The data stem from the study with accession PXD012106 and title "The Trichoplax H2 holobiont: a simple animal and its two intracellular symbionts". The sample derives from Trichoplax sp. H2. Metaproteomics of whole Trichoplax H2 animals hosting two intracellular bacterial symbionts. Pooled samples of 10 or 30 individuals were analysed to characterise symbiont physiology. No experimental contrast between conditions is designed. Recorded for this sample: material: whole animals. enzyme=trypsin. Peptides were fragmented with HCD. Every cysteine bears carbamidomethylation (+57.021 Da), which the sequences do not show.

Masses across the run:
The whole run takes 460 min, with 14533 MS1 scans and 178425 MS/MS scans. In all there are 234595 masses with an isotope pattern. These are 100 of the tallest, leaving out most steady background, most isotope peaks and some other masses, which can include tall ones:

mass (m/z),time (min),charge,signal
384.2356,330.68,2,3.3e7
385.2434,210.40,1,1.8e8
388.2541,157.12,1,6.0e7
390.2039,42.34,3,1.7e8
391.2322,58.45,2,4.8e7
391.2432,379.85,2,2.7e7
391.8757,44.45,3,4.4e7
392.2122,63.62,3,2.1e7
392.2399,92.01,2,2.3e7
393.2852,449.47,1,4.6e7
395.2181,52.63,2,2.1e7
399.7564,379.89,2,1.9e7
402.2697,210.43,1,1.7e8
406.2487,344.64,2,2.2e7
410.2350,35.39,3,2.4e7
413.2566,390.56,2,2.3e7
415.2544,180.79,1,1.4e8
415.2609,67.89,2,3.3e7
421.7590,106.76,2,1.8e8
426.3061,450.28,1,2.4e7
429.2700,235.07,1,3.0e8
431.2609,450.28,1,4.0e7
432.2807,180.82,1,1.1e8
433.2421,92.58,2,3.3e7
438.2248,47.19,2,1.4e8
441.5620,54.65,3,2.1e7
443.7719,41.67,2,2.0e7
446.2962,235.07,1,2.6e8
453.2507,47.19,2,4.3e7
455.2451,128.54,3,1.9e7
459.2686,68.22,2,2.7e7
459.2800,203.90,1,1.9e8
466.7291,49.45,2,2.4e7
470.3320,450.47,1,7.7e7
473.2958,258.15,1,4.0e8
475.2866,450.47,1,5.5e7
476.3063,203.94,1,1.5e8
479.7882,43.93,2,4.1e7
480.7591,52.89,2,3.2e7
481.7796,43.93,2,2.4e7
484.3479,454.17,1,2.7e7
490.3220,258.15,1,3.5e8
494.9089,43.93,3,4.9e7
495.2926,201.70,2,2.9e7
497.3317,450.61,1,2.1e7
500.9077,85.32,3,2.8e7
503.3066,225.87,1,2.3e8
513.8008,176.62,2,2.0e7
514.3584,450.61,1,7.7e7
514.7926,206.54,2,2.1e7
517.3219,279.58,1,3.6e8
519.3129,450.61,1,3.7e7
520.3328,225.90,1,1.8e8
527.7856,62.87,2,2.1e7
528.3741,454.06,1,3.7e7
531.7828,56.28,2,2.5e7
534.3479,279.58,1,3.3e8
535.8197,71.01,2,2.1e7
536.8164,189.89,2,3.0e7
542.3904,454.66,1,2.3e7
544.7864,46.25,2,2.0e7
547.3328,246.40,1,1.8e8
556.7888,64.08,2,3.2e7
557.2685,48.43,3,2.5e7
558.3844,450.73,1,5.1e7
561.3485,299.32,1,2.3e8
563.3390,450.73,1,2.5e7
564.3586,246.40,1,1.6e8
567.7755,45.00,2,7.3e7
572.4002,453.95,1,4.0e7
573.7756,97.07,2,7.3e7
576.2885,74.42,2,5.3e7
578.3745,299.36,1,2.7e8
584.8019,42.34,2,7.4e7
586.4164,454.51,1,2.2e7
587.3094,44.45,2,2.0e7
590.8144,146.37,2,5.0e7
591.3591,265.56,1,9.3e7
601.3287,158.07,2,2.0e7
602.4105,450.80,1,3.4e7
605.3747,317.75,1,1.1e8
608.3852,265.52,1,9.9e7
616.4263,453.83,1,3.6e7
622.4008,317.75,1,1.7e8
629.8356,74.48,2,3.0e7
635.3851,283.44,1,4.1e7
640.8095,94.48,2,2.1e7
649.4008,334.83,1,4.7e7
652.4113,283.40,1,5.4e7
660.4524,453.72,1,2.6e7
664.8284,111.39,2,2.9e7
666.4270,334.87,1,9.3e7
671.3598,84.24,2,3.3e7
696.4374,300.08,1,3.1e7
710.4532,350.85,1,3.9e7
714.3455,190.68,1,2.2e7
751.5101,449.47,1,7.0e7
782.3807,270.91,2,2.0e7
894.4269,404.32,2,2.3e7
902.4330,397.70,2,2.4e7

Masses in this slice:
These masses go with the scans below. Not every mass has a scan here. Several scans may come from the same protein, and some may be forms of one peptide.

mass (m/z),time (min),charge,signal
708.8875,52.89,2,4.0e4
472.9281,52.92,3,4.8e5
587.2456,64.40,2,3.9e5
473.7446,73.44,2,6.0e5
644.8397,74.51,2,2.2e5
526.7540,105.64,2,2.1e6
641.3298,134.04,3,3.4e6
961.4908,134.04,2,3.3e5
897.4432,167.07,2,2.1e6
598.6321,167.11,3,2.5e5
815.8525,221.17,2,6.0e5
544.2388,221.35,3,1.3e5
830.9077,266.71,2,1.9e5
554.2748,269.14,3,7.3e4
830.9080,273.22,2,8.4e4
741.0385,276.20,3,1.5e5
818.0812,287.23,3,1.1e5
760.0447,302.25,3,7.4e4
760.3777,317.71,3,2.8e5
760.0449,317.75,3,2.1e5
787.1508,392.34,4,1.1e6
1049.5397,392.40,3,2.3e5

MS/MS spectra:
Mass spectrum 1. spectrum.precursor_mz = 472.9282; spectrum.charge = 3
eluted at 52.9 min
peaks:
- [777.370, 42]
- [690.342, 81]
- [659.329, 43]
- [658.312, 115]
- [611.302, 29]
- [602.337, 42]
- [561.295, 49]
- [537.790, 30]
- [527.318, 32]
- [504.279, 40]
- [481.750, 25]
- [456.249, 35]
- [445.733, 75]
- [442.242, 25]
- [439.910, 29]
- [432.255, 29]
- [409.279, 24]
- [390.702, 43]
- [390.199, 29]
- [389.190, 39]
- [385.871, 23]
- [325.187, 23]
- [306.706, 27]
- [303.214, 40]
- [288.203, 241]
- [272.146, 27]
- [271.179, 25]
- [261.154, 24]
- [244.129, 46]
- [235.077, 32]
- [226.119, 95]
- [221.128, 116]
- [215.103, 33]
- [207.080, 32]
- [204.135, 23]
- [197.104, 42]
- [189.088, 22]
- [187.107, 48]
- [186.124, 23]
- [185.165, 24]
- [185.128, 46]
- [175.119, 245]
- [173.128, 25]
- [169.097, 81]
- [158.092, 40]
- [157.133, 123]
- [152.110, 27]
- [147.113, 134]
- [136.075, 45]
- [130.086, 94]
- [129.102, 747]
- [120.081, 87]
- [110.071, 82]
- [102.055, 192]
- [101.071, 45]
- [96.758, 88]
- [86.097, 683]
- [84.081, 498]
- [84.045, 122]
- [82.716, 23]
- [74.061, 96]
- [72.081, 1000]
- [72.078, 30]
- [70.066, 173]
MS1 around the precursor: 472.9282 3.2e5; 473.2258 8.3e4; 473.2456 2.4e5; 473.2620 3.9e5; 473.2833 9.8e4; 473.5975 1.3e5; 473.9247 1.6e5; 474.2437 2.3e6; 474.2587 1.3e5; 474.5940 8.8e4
Ions assigned: 72.081 V immonium, 74.061 y1 2+, 84.045 E-H2O immonium, 84.081 K-NH3 immonium, 86.097 L/I immonium, 102.055 E immonium, 129.102 y1-H2O, 130.086 y1-NH3, 147.113 y1, 152.110 y2 2+, 187.107 a2, 215.103 b2, 272.146 y4-H2O 2+, 303.214 y2, 325.187 b3-H2O, 389.190 y6 2+, 432.255 y3, 445.733 y7 2+, 527.318 b5, 537.790 y9 2+, 561.295 y4, 690.342 y5, 777.370 y6
Top candidate: VDKLALSEEERK
Confidence: 0.99

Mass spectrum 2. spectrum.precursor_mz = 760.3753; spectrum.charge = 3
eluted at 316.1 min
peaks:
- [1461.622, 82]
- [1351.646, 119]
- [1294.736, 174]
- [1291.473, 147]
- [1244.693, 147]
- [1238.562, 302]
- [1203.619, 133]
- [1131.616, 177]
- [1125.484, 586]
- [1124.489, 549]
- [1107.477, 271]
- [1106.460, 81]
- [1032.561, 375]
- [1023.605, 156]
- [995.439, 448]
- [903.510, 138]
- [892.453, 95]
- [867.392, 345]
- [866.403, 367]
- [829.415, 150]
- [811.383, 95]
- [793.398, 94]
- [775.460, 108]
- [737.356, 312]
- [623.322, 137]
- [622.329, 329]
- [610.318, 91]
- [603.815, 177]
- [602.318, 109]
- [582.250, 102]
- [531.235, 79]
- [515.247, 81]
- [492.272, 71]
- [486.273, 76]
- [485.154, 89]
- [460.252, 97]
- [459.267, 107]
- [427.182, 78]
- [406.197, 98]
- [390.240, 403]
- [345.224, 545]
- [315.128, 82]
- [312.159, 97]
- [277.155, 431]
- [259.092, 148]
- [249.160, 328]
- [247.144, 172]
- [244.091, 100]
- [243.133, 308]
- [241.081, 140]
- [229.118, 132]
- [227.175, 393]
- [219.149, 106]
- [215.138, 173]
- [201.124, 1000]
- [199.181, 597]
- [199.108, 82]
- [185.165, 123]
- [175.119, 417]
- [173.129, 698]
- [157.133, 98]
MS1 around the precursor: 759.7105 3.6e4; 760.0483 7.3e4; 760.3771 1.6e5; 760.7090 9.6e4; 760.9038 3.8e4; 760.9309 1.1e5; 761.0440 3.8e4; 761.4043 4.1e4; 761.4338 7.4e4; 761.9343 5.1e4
Ions assigned: no ion series assigned
Top candidate: none found

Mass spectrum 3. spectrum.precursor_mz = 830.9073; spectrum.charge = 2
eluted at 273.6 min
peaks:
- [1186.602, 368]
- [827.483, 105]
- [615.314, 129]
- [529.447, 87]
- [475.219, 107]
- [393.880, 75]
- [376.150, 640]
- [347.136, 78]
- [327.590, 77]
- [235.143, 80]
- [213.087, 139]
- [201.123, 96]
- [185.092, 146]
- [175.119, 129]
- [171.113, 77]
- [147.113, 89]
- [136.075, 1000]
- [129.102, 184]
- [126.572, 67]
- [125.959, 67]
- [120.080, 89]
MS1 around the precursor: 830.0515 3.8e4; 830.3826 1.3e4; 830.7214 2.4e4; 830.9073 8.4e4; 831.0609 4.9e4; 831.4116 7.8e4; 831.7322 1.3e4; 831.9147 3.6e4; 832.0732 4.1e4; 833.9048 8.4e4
Ions assigned: 129.102 y1-H2O, 136.075 Y immonium, 147.113 y1, 185.092 a2, 201.123 y2-NH3, 213.087 b2, 376.150 b3, 475.219 b4, 615.314 y5, 1186.602 y10
Top candidate: DPYVETELVYAYAK
Confidence: 0.90

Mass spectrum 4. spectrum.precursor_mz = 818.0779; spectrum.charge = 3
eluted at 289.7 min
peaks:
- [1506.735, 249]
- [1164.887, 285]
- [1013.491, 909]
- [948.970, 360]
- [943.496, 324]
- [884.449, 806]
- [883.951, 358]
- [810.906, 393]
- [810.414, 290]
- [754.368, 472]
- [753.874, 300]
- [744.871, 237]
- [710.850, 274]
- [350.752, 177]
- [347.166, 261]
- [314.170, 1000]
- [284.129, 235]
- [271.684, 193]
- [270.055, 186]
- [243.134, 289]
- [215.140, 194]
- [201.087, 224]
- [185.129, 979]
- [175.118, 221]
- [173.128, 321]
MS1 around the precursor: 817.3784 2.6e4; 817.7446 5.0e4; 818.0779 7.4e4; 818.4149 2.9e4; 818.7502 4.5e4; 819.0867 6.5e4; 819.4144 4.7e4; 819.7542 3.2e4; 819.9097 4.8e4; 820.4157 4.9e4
Ions assigned: 175.118 y1, 185.129 b2, 201.087 int(AE), 215.140 int(EL-CO), 243.134 int(EL), 314.170 b3, 347.166 y3, 710.850 y13 2+, 754.368 y14 2+, 810.906 y15 2+, 884.449 y16 2+, 943.496 y8, 948.970 y17 2+, 1013.491 y18 2+
Top candidate: LAELEEFISGPN(+0.98)HAQIQQVGDR
Confidence: 0.85
Runners-up: something else (confidence 0.15)

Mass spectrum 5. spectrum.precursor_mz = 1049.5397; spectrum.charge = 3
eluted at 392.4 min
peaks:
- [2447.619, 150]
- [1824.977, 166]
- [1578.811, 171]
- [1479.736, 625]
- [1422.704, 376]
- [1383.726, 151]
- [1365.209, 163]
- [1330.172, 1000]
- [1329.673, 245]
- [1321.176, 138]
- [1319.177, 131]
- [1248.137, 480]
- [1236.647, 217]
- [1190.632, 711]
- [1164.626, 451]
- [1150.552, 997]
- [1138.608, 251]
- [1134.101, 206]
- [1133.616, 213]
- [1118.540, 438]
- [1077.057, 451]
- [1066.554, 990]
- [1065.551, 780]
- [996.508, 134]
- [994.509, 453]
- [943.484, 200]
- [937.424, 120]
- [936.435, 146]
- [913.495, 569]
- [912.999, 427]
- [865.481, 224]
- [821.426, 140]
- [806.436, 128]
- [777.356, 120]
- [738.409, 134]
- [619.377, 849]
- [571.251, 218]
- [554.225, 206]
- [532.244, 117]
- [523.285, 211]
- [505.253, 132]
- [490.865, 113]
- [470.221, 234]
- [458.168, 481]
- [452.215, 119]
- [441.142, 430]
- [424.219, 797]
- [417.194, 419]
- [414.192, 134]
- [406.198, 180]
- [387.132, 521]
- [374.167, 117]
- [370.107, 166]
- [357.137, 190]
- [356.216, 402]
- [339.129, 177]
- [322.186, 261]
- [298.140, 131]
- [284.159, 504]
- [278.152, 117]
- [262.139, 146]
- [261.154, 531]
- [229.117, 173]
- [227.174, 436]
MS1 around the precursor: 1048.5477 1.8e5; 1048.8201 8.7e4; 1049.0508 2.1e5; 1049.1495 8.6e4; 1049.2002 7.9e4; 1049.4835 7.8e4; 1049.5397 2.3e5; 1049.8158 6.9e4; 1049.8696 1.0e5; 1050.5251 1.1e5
Ions assigned: 284.159 b3-H2O, 322.186 y2, 356.216 int(ELL), 417.194 b4, 470.221 b5-H2O, 806.436 y6, 912.999 y15 2+, 913.495 y15 2+ iso1, 943.484 y7, 1077.057 y18 2+, 1133.616 y19 2+, 1190.632 y20 2+, 1248.137 y21 2+, 1321.176 y22-NH3 2+, 1329.673 y22 2+, 1330.172 y22 2+ iso1, 1365.209 y23 2+, 1422.704 y24 2+, 1824.977 y15
Top candidate: TSIDAYDNLDNVALAQQLEKHELLEFR isolated at M+1
Confidence: 0.90

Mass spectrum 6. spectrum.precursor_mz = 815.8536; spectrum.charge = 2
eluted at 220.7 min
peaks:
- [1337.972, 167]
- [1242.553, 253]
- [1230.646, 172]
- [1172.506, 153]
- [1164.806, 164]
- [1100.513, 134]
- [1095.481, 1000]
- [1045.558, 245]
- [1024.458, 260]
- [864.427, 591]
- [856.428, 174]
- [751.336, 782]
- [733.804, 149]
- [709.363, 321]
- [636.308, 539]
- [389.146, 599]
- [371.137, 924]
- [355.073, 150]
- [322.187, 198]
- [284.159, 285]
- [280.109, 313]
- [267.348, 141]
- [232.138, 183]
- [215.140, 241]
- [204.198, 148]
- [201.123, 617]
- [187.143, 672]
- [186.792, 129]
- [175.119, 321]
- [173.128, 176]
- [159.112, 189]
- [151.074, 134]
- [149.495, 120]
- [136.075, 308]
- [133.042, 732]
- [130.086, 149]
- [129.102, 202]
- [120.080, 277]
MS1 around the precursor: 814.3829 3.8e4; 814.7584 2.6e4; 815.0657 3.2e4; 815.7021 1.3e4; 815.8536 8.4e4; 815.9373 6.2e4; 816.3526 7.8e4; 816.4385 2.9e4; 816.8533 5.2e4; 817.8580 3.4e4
Ions assigned: 120.080 F immonium, 133.042 C(cam) immonium, 175.119 y1, 201.123 a2, 322.187 y2, 371.137 b3-H2O, 389.146 b3, 636.308 y5, 751.336 y6, 864.427 y7, 1024.458 y8, 1095.481 y9, 1242.553 y10
Top candidate: EVCFACIDGQEFR
Confidence: 0.99

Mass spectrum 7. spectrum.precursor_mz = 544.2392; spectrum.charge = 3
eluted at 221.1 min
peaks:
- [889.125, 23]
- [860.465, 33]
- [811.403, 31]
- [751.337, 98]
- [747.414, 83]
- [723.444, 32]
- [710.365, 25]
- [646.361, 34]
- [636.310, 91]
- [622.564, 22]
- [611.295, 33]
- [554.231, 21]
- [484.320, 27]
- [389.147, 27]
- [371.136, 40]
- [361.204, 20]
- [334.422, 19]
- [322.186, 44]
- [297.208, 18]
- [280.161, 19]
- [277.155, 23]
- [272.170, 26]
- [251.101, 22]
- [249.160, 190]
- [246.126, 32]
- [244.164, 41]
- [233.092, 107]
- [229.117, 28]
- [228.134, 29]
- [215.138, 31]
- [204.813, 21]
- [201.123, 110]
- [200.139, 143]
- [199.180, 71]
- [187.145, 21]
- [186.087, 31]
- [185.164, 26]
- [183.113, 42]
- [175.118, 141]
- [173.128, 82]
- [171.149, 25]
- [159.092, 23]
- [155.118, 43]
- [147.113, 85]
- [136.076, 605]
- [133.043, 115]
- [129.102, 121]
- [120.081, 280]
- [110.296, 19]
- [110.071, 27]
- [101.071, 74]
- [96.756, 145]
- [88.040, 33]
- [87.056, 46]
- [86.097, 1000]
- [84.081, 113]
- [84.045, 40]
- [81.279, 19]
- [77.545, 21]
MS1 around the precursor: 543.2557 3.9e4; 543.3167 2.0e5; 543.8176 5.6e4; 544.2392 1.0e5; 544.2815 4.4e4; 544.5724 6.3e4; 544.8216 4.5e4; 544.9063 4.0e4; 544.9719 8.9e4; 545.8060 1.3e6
The same neutral mass as scan 6, in a different charge state and at about the same time. Shared peaks include that scan's b3, y1, y2, y5 and y6.
Ions assigned: 84.045 E-H2O immonium, 86.097 L/I immonium, 88.040 D immonium, 101.071 Q immonium, 120.081 F immonium, 133.043 C(cam) immonium, 175.118 y1, 201.123 a2, 229.117 b2, 322.186 y2, 371.136 b3-H2O, 389.147 b3, 636.310 y5, 751.337 y6
Top candidate: EVCFACIDGQEFR
Confidence: 0.95

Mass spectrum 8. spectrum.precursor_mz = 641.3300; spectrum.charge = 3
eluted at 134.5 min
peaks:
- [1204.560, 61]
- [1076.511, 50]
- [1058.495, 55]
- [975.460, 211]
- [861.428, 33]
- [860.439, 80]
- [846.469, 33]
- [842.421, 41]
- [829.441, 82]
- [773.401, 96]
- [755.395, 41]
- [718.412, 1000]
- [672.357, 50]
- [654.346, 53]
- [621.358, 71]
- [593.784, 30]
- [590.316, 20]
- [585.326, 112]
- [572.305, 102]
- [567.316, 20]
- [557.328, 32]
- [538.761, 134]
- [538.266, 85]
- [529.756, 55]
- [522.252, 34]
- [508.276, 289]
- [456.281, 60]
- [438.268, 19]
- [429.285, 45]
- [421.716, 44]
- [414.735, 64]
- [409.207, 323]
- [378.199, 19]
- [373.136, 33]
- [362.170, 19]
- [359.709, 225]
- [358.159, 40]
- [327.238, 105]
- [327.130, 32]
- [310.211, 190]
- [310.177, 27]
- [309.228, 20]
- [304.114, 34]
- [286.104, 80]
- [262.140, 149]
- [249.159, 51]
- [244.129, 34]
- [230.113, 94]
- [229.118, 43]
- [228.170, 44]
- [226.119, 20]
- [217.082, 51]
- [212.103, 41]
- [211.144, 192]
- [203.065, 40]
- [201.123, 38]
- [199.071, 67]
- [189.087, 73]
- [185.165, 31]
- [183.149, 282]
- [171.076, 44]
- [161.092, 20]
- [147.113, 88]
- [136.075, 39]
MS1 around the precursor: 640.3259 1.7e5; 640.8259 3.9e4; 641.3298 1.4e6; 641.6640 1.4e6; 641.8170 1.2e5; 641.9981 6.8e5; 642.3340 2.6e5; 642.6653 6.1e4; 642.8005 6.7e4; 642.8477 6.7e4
Ions assigned: 147.113 y1, 161.092 int(ST-CO), 171.076 int(ST-H2O), 189.087 int(ST), 199.071 int(ES-H2O), 201.123 int(VE-CO), 203.065 int(SD), 211.144 b2-NH3, 212.103 int(TQ-H2O), 217.082 int(ES), 226.119 int(QP), 228.170 b2, 229.118 int(VE), 230.113 int(TQ), 244.129 y2-H2O, 262.140 y2, 286.104 int(TSD-H2O), 304.114 int(TSD), 309.228 b3-H2O, 310.211 b3-NH3, 327.238 b3, 358.159 int(VEE), 359.709 y6 2+, 362.170 int(VFD), 378.199 b7-H2O 2+, 409.207 y3, 414.735 y7-H2O 2+, 421.716 b8-H2O 2+, 438.268 b4-H2O, 456.281 b4, 508.276 y4, 529.756 b10-H2O 2+, 538.761 b10 2+, 557.328 a5, 567.316 b5-H2O, 572.305 int(PIVFD), 585.326 b5, 593.784 b11-H2O 2+, 621.358 y5, 654.346 b6-H2O, 672.357 b6, 718.412 y6, 755.395 b7-H2O, 773.401 b7, 829.441 y7-NH3, 842.421 b8-H2O, 846.469 y7, 860.439 b8, 975.460 b9, 1058.495 b10-H2O, 1076.511 b10, 1204.560 b11
Top candidate: KVVEESTSDTQPIVFDK
Confidence: 0.99

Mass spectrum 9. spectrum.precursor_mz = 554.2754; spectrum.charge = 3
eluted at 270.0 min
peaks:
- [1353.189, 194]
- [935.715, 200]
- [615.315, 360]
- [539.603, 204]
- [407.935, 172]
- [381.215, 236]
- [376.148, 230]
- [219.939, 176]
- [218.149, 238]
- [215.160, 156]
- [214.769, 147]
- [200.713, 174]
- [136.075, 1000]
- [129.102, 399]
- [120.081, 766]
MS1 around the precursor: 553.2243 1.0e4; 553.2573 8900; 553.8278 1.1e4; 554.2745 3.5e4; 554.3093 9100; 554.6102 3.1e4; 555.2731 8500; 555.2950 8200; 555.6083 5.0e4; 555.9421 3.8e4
Ions assigned: 129.102 y1-H2O, 136.075 Y immonium, 218.149 y2, 376.148 b3, 381.215 y3, 615.315 y5
Top candidate: DPYVETELVYAYAK
Confidence: 0.90

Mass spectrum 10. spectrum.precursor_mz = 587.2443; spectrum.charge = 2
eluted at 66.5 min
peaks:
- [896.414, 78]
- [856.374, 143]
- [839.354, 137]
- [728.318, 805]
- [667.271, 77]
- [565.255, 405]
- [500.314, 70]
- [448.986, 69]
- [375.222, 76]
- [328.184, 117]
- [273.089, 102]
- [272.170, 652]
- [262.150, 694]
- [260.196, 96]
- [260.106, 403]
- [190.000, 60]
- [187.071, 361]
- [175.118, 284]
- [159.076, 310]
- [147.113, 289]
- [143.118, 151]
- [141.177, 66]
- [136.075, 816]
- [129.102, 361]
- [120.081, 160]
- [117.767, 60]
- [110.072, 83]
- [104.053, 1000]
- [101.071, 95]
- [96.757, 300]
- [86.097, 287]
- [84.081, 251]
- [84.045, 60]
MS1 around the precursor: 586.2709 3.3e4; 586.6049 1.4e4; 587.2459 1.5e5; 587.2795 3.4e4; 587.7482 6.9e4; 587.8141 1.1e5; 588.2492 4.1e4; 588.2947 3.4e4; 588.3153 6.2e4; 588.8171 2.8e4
Ions assigned: 84.045 Q-NH3 immonium, 101.071 Q immonium, 104.053 M immonium, 136.075 Y immonium, 159.076 a2, 175.118 y1, 187.071 b2, 260.106 int(MQ), 262.150 y2, 565.255 y5, 728.318 y6, 839.354 y7-NH3, 856.374 y7
Top candidate: DAMQYTSDSR
Confidence: 0.99

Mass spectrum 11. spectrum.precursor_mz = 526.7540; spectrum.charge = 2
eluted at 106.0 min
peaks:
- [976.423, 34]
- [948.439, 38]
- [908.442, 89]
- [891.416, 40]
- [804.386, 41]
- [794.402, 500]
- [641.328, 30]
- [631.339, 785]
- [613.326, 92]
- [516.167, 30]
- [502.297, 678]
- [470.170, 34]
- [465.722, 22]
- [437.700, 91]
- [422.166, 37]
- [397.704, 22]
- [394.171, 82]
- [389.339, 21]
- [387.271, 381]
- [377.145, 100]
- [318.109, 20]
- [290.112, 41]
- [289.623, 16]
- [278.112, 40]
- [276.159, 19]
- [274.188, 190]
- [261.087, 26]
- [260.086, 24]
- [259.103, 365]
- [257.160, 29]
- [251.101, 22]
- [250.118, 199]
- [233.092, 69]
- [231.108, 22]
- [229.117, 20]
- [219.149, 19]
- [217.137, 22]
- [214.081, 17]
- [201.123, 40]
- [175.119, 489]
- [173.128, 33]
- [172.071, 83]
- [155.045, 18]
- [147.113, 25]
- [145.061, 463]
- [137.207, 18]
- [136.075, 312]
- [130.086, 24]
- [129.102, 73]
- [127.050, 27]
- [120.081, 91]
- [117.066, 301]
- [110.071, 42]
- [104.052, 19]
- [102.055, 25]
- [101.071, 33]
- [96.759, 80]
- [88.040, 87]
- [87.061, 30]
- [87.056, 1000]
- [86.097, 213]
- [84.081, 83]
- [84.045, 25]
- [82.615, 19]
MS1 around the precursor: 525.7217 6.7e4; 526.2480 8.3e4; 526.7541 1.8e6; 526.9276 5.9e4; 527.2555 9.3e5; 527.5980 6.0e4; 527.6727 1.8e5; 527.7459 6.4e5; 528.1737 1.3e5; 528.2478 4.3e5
Ions assigned: 84.045 E-H2O immonium, 86.097 L/I immonium, 87.056 N immonium, 88.040 D immonium, 102.055 E immonium, 117.066 a2, 127.050 b2-H2O, 136.075 Y immonium, 145.061 b2, 172.071 int(GN), 175.119 y1, 201.123 int(DL-CO), 229.117 int(DL), 231.108 a3, 250.118 int(NY-CO), 257.160 y2-NH3, 259.103 b3, 274.188 y2, 278.112 int(NY), 387.271 y3, 394.171 a4, 397.704 y6 2+, 422.166 b4, 502.297 y4, 613.326 y5-H2O, 631.339 y5, 794.402 y6, 891.416 y7-NH3, 908.442 y7, 948.439 y8-NH3
Top candidate: SGNYEDLVR
Confidence: 0.99

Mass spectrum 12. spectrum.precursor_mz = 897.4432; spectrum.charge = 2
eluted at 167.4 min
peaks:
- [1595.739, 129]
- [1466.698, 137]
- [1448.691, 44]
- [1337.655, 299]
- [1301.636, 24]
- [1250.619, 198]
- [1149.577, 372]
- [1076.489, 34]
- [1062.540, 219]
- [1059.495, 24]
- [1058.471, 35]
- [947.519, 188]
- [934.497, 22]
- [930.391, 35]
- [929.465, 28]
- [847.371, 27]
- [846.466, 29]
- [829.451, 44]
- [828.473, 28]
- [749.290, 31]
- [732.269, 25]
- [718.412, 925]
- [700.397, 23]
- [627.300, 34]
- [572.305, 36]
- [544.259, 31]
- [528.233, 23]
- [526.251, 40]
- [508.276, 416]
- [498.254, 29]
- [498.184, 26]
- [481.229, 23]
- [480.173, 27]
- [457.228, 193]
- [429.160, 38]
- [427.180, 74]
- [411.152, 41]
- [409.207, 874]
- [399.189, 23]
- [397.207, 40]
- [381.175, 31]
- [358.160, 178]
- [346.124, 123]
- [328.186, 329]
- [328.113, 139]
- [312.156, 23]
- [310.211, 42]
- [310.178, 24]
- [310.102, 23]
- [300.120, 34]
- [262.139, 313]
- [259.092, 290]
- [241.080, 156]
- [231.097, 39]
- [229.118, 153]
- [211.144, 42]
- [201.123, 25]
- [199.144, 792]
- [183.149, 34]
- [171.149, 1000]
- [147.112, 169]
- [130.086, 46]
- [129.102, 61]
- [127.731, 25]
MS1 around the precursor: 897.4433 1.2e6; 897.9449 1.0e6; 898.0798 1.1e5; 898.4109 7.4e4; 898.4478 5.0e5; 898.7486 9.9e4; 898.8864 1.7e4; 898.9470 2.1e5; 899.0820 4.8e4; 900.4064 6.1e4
Relative to scan 8, the neutral mass is about 128.10 Da lighter. Shared peaks include scan 8's y1, y2, y3, y4, y6 and y7. Shifted by that mass: that scan's b3 to 199.144 (b2 here), b4 to 328.186 (b3 here), b5 to 457.228 (b4 here), b6 to 544.259 (b5 here), b9 to 847.371 (b8 here).
Ions assigned: 129.102 y1-H2O, 130.086 y1-NH3, 147.112 y1, 171.149 a2, 183.149 int(PI-CO), 199.144 b2, 201.123 int(VE-CO), 211.144 int(PI), 229.118 int(VE), 231.097 int(EE-CO), 241.080 int(EE-H2O), 259.092 int(EE), 262.139 y2, 310.178 b3-H2O, 310.211 int(PIV), 328.113 int(EES-H2O), 328.186 b3, 346.124 int(EES), 358.160 int(VEE), 409.207 y3, 457.228 b4, 508.276 y4, 526.251 b5-H2O, 544.259 b5, 572.305 int(PIVFD), 627.300 b6-H2O, 700.397 y6-H2O, 718.412 y6, 829.451 y7-NH3, 846.466 y7, 847.371 b8, 947.519 y8, 1058.471 b10-H2O, 1062.540 y9, 1149.577 y10, 1250.619 y11, 1337.655 y12, 1448.691 y13-H2O, 1466.698 y13, 1595.739 y14
Top candidate: VVEESTSDTQPIVFDK
Confidence: 0.99

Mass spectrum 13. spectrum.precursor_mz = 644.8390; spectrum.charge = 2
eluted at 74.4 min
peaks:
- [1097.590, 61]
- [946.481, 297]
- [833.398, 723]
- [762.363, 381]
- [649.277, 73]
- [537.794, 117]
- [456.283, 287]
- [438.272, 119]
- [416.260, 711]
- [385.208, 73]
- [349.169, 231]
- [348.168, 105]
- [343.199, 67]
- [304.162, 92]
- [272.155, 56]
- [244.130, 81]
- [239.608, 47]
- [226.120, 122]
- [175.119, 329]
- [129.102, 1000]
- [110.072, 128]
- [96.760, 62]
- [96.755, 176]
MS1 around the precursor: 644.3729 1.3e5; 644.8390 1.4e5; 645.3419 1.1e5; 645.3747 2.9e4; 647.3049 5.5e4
Against scan 1, the neutral mass is about 128.10 Da lighter. Shifted by that mass: scan 1's y2 to 175.119 (y1 here), y3 to 304.162 (y2 here), y6 to 649.277 (y5 here).
Ions assigned: 175.119 y1, 244.130 int(DK), 304.162 y2, 343.199 b3, 438.272 b4-H2O, 456.283 b4, 537.794 y9 2+, 649.277 y5, 762.363 y6, 833.398 y7, 946.481 y8
Top candidate: VDKLALSEEER
Confidence: 0.99

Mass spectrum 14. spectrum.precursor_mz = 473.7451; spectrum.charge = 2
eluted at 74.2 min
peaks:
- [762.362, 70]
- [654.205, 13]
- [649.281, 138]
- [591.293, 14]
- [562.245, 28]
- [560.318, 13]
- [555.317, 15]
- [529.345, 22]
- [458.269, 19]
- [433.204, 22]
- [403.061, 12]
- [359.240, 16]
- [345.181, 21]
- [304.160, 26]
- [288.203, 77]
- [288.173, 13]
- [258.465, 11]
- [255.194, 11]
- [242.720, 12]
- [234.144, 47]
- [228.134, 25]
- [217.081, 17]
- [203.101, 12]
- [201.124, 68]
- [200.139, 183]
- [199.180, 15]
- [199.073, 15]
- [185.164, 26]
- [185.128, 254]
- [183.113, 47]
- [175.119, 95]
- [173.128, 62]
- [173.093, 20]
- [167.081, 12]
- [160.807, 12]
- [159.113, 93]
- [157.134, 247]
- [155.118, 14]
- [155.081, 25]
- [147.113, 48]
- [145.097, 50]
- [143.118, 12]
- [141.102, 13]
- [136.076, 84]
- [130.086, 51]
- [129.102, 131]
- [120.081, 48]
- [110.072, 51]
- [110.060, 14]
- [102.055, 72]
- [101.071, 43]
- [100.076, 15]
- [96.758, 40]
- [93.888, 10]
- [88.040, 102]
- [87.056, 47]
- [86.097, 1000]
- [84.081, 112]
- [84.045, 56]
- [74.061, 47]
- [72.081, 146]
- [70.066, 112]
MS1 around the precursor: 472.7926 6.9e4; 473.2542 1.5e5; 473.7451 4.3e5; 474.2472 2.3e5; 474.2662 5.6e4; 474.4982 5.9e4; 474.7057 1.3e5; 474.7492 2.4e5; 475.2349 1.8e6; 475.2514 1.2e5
Relative to scan 13, this peptide measures about 342.19 Da lighter. The peaks in common include scan 13's y1, y2, y5 and y6.
Ions assigned: 84.045 E-H2O immonium, 86.097 L/I immonium, 102.055 E immonium, 157.134 a2, 173.128 int(LS-CO), 175.119 y1, 183.113 int(LS-H2O), 185.128 b2, 199.073 int(SE-H2O), 201.124 int(LS), 217.081 int(SE), 304.160 y2, 433.204 y3, 562.245 y4, 649.281 y5, 762.362 y6
Top candidate: LALSEEER
Confidence: 0.99

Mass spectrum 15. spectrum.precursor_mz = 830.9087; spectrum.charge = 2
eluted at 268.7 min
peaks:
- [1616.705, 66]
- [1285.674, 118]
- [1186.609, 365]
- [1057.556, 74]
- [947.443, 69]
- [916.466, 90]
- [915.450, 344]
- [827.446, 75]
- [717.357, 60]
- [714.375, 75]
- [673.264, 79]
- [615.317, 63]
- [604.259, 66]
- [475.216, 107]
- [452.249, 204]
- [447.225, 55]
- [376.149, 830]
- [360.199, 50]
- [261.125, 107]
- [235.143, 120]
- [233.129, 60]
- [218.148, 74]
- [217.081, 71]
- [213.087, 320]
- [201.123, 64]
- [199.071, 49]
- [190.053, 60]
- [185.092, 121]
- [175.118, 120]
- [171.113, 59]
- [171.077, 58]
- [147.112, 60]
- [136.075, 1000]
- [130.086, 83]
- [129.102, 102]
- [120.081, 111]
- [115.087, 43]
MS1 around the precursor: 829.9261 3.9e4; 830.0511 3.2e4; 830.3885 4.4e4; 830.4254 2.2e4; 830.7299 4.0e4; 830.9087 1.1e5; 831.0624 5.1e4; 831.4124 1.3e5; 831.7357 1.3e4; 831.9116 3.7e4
Same neutral mass as scan 9, in a different charge state. Shared peaks include that scan's b3, y2 and y5.
Ions assigned: 129.102 y1-H2O, 130.086 y1-NH3, 136.075 Y immonium, 147.112 y1, 185.092 a2, 201.123 y2-NH3, 213.087 b2, 218.148 y2, 233.129 int(PY-CO), 261.125 int(PY), 376.149 b3, 447.225 a4, 452.249 y4, 475.216 b4, 604.259 b5, 615.317 y5, 714.375 y6, 947.443 b8, 1057.556 y9, 1186.609 y10, 1285.674 y11
Top candidate: DPYVETELVYAYAK
Confidence: 0.99

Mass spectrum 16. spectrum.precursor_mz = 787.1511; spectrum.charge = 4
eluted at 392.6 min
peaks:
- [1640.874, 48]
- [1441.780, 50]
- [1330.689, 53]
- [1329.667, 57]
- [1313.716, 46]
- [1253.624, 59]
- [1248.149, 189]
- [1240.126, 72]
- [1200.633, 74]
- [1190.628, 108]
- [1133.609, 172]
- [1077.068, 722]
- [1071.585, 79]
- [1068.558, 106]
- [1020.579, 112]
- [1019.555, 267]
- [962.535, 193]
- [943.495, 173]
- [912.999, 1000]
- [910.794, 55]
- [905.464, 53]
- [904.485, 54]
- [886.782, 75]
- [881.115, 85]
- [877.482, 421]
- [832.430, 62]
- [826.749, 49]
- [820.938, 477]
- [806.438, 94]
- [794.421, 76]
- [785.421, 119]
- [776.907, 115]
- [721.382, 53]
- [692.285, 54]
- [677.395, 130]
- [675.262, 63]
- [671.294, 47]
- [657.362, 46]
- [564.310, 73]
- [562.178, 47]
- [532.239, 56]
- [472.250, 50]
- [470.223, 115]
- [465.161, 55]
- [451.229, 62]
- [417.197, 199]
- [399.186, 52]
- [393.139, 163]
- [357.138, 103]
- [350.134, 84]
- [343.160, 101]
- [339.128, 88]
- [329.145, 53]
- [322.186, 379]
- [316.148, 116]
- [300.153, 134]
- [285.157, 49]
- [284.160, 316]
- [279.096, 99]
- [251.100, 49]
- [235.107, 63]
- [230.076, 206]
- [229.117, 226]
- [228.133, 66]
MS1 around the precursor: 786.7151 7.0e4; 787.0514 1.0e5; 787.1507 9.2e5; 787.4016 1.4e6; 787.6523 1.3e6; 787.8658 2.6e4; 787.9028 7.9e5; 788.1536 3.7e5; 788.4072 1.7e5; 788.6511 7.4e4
Ions assigned: 228.133 int(NL), 229.117 int(ID), 230.076 int(DN), 235.107 int(AY), 251.100 int(YD-CO), 279.096 int(YD), 284.160 b3-H2O, 285.157 int(NVA), 300.153 int(IDA), 316.148 int(SID), 322.186 y2, 329.145 int(DNV), 343.160 int(DNL), 350.134 int(DAY), 393.139 int(YDN), 399.186 b4-H2O, 417.197 b4, 451.229 y3, 465.161 int(DAYD), 470.223 b5-H2O, 472.250 y7 2+, 564.310 y4, 657.362 y10 2+, 677.395 y5, 776.907 y12-NH3 2+, 785.421 y12 2+, 806.438 y6, 820.938 y13 2+, 832.430 y21 3+, 877.482 y14 2+, 886.782 y22 3+, 904.485 y15-NH3 2+, 912.999 y15 2+, 943.495 y7, 962.535 y16 2+, 1019.555 y17 2+, 1068.558 y18-NH3 2+, 1071.585 y8, 1077.068 y18 2+, 1133.609 y19 2+, 1190.628 y20 2+, 1200.633 y9, 1248.149 y21 2+, 1313.716 y10, 1329.667 y22 2+, 1441.780 y11, 1640.874 y13
Top candidate: TSIDAYDNLDNVALAQQLEKHELLEFR
Confidence: 0.99

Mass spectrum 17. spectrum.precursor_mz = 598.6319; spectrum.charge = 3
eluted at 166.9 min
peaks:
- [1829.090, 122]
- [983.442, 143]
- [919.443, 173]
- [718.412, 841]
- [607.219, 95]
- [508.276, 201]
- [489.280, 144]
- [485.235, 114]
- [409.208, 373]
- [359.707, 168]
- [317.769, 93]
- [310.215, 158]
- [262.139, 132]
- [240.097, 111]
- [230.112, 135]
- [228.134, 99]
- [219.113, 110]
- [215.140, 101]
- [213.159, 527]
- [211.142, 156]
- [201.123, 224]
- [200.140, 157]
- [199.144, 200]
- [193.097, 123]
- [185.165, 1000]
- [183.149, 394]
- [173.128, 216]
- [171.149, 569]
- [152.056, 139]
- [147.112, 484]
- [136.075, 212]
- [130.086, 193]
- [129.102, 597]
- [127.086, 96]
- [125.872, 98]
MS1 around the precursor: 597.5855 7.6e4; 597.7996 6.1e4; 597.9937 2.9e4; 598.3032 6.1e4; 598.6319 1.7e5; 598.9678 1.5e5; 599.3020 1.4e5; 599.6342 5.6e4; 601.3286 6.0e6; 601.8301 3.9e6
Same neutral mass as scan 12, at another charge. Shared peaks include scan 12's b2, y1, y2, y3, y4 and y6.
Ions assigned: 129.102 y1-H2O, 130.086 y1-NH3, 147.112 y1, 171.149 a2, 199.144 b2, 262.139 y2, 310.215 int(PIV), 359.707 y6 2+, 409.208 y3, 508.276 y4, 718.412 y6
Top candidate: VVEESTSDTQPIVFDK
Confidence: 0.90

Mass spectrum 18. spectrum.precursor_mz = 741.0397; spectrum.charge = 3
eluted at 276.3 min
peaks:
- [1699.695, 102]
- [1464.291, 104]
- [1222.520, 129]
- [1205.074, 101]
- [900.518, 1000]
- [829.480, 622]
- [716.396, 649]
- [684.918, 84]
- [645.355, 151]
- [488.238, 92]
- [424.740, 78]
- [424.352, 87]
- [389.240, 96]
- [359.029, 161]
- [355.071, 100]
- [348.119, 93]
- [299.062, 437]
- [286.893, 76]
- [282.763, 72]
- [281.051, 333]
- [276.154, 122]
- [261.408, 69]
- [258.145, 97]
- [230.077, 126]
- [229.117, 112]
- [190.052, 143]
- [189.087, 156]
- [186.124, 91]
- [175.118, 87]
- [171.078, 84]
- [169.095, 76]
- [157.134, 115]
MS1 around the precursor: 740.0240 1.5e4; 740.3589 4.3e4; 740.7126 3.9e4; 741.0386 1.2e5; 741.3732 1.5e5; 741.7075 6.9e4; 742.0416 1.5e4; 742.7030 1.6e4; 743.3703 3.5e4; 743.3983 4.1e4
Relative to scan 16, this peptide measures about 924.48 Da lighter. Moved by the same mass: that scan's y9 to 276.154 (y2 here), y10 to 389.240 (y3 here), y13 to 716.396 (y6 here).
Ions assigned: 171.078 b2-H2O, 189.087 b2, 229.117 int(ID), 230.077 int(DN), 258.145 y2-H2O, 276.154 y2, 389.240 y3, 488.238 b5, 645.355 y5, 716.396 y6, 829.480 y7, 900.518 y8, 1222.520 b11
Top candidate: TSIDAYDNLDNVALAQQLEK
Confidence: 0.90

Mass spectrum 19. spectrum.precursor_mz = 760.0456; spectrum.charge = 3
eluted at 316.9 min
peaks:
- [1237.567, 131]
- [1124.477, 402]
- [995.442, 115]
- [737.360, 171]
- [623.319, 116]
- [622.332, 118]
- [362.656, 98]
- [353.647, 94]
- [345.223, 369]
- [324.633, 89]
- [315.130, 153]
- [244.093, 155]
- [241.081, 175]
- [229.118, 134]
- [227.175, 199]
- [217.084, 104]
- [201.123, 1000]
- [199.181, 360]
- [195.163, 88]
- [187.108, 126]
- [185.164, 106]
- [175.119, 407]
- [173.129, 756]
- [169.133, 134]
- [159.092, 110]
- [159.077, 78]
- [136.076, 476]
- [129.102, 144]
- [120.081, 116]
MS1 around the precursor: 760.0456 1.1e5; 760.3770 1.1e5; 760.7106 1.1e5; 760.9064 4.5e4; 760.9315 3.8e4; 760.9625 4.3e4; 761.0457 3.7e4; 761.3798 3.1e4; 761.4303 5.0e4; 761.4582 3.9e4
Ions assigned: 136.076 Y immonium, 173.129 a2, 175.119 y1, 187.108 int(SV), 199.181 int(LI-CO), 201.123 b2, 227.175 int(LI), 244.093 int(NE), 315.130 int(NEA), 345.223 y3, 622.332 y5, 737.360 y6, 995.442 y8, 1124.477 y9, 1237.567 y10
Top candidate: TVNEALNSVLIEEEDYNGLR
Confidence: 0.90

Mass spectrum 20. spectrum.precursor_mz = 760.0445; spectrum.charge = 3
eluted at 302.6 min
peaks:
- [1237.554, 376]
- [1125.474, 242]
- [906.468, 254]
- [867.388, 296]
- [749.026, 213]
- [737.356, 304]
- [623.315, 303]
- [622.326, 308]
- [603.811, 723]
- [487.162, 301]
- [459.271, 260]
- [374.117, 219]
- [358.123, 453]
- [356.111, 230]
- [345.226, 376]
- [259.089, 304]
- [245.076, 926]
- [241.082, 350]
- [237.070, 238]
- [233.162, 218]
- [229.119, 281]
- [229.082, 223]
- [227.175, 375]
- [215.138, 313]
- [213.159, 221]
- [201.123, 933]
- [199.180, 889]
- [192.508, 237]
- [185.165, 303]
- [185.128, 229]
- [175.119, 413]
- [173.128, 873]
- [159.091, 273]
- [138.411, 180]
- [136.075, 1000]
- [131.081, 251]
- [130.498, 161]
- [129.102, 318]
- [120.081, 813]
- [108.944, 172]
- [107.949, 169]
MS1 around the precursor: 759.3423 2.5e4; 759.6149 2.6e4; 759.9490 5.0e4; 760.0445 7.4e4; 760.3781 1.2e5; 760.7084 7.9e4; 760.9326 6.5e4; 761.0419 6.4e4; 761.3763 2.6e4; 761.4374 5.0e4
The same precursor as scan 19, but 14 min earlier. Recurring here: that scan's b2, y1, y3, y5, y6 and y10.
Ions assigned: 136.075 Y immonium, 173.128 a2, 175.119 y1, 201.123 b2, 345.226 y3, 356.111 int(EED-H2O), 374.117 int(EED), 459.271 y4, 622.326 y5, 737.356 y6, 1237.554 y10
Top candidate: TVNEALNSVLIEEEDYNGLR
Confidence: 0.90

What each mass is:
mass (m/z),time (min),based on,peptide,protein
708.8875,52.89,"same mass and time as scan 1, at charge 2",VDKLALSEEERK,Clathrin heavy chain (B3SAN9)
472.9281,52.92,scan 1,VDKLALSEEERK,Clathrin heavy chain (B3SAN9)
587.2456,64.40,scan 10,DAMQYTSDSR,Clathrin heavy chain (B3SAN9)
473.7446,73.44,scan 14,LALSEEER,Clathrin heavy chain (B3SAN9)
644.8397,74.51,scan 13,VDKLALSEEER,Clathrin heavy chain (B3SAN9)
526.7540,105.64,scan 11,SGNYEDLVR,Clathrin heavy chain (B3SAN9)
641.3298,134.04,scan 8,KVVEESTSDTQPIVFDK,Clathrin heavy chain (B3SAN9)
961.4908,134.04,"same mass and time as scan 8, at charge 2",KVVEESTSDTQPIVFDK,Clathrin heavy chain (B3SAN9)
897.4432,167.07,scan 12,VVEESTSDTQPIVFDK,Clathrin heavy chain (B3SAN9)
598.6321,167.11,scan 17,VVEESTSDTQPIVFDK,Clathrin heavy chain (B3SAN9)
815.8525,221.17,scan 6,EVCFACIDGQEFR,Clathrin heavy chain (B3SAN9)
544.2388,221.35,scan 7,EVCFACIDGQEFR,Clathrin heavy chain (B3SAN9)
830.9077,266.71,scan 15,DPYVETELVYAYAK,Clathrin heavy chain (B3SAN9)
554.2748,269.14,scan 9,DPYVETELVYAYAK,Clathrin heavy chain (B3SAN9)
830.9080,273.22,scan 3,DPYVETELVYAYAK,Clathrin heavy chain (B3SAN9)
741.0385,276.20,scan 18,TSIDAYDNLDNVALAQQLEK,Clathrin heavy chain (B3SAN9)
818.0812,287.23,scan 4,LAELEEFISGPN(+0.98)HAQIQQVGDR,Clathrin heavy chain (B3SAN9)
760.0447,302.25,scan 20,TVNEALNSVLIEEEDYNGLR,Clathrin heavy chain (B3SAN9)
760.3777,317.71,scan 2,not assigned,-
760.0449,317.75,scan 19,TVNEALNSVLIEEEDYNGLR,Clathrin heavy chain (B3SAN9)
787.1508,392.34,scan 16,TSIDAYDNLDNVALAQQLEKHELLEFR,Clathrin heavy chain (B3SAN9)
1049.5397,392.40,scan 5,TSIDAYDNLDNVALAQQLEKHELLEFR isolated at M+1,Clathrin heavy chain (B3SAN9)

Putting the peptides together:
- Scans 1, 3, 4, 5, 6, 7, 8, 9, 10, 11, 12, 13, 14, 15, 16, 17, 18, 19 and 20: 13 peptides of Clathrin heavy chain (TRIADDRAFT_51044, B3SAN9, Trichoplax adhaerens). These scans cover residues 1149-1157, 1168-1181, 1185-1206, 1257-1269, 1464-1510, 1538-1547 and 1612-1639 of its 1690 residues.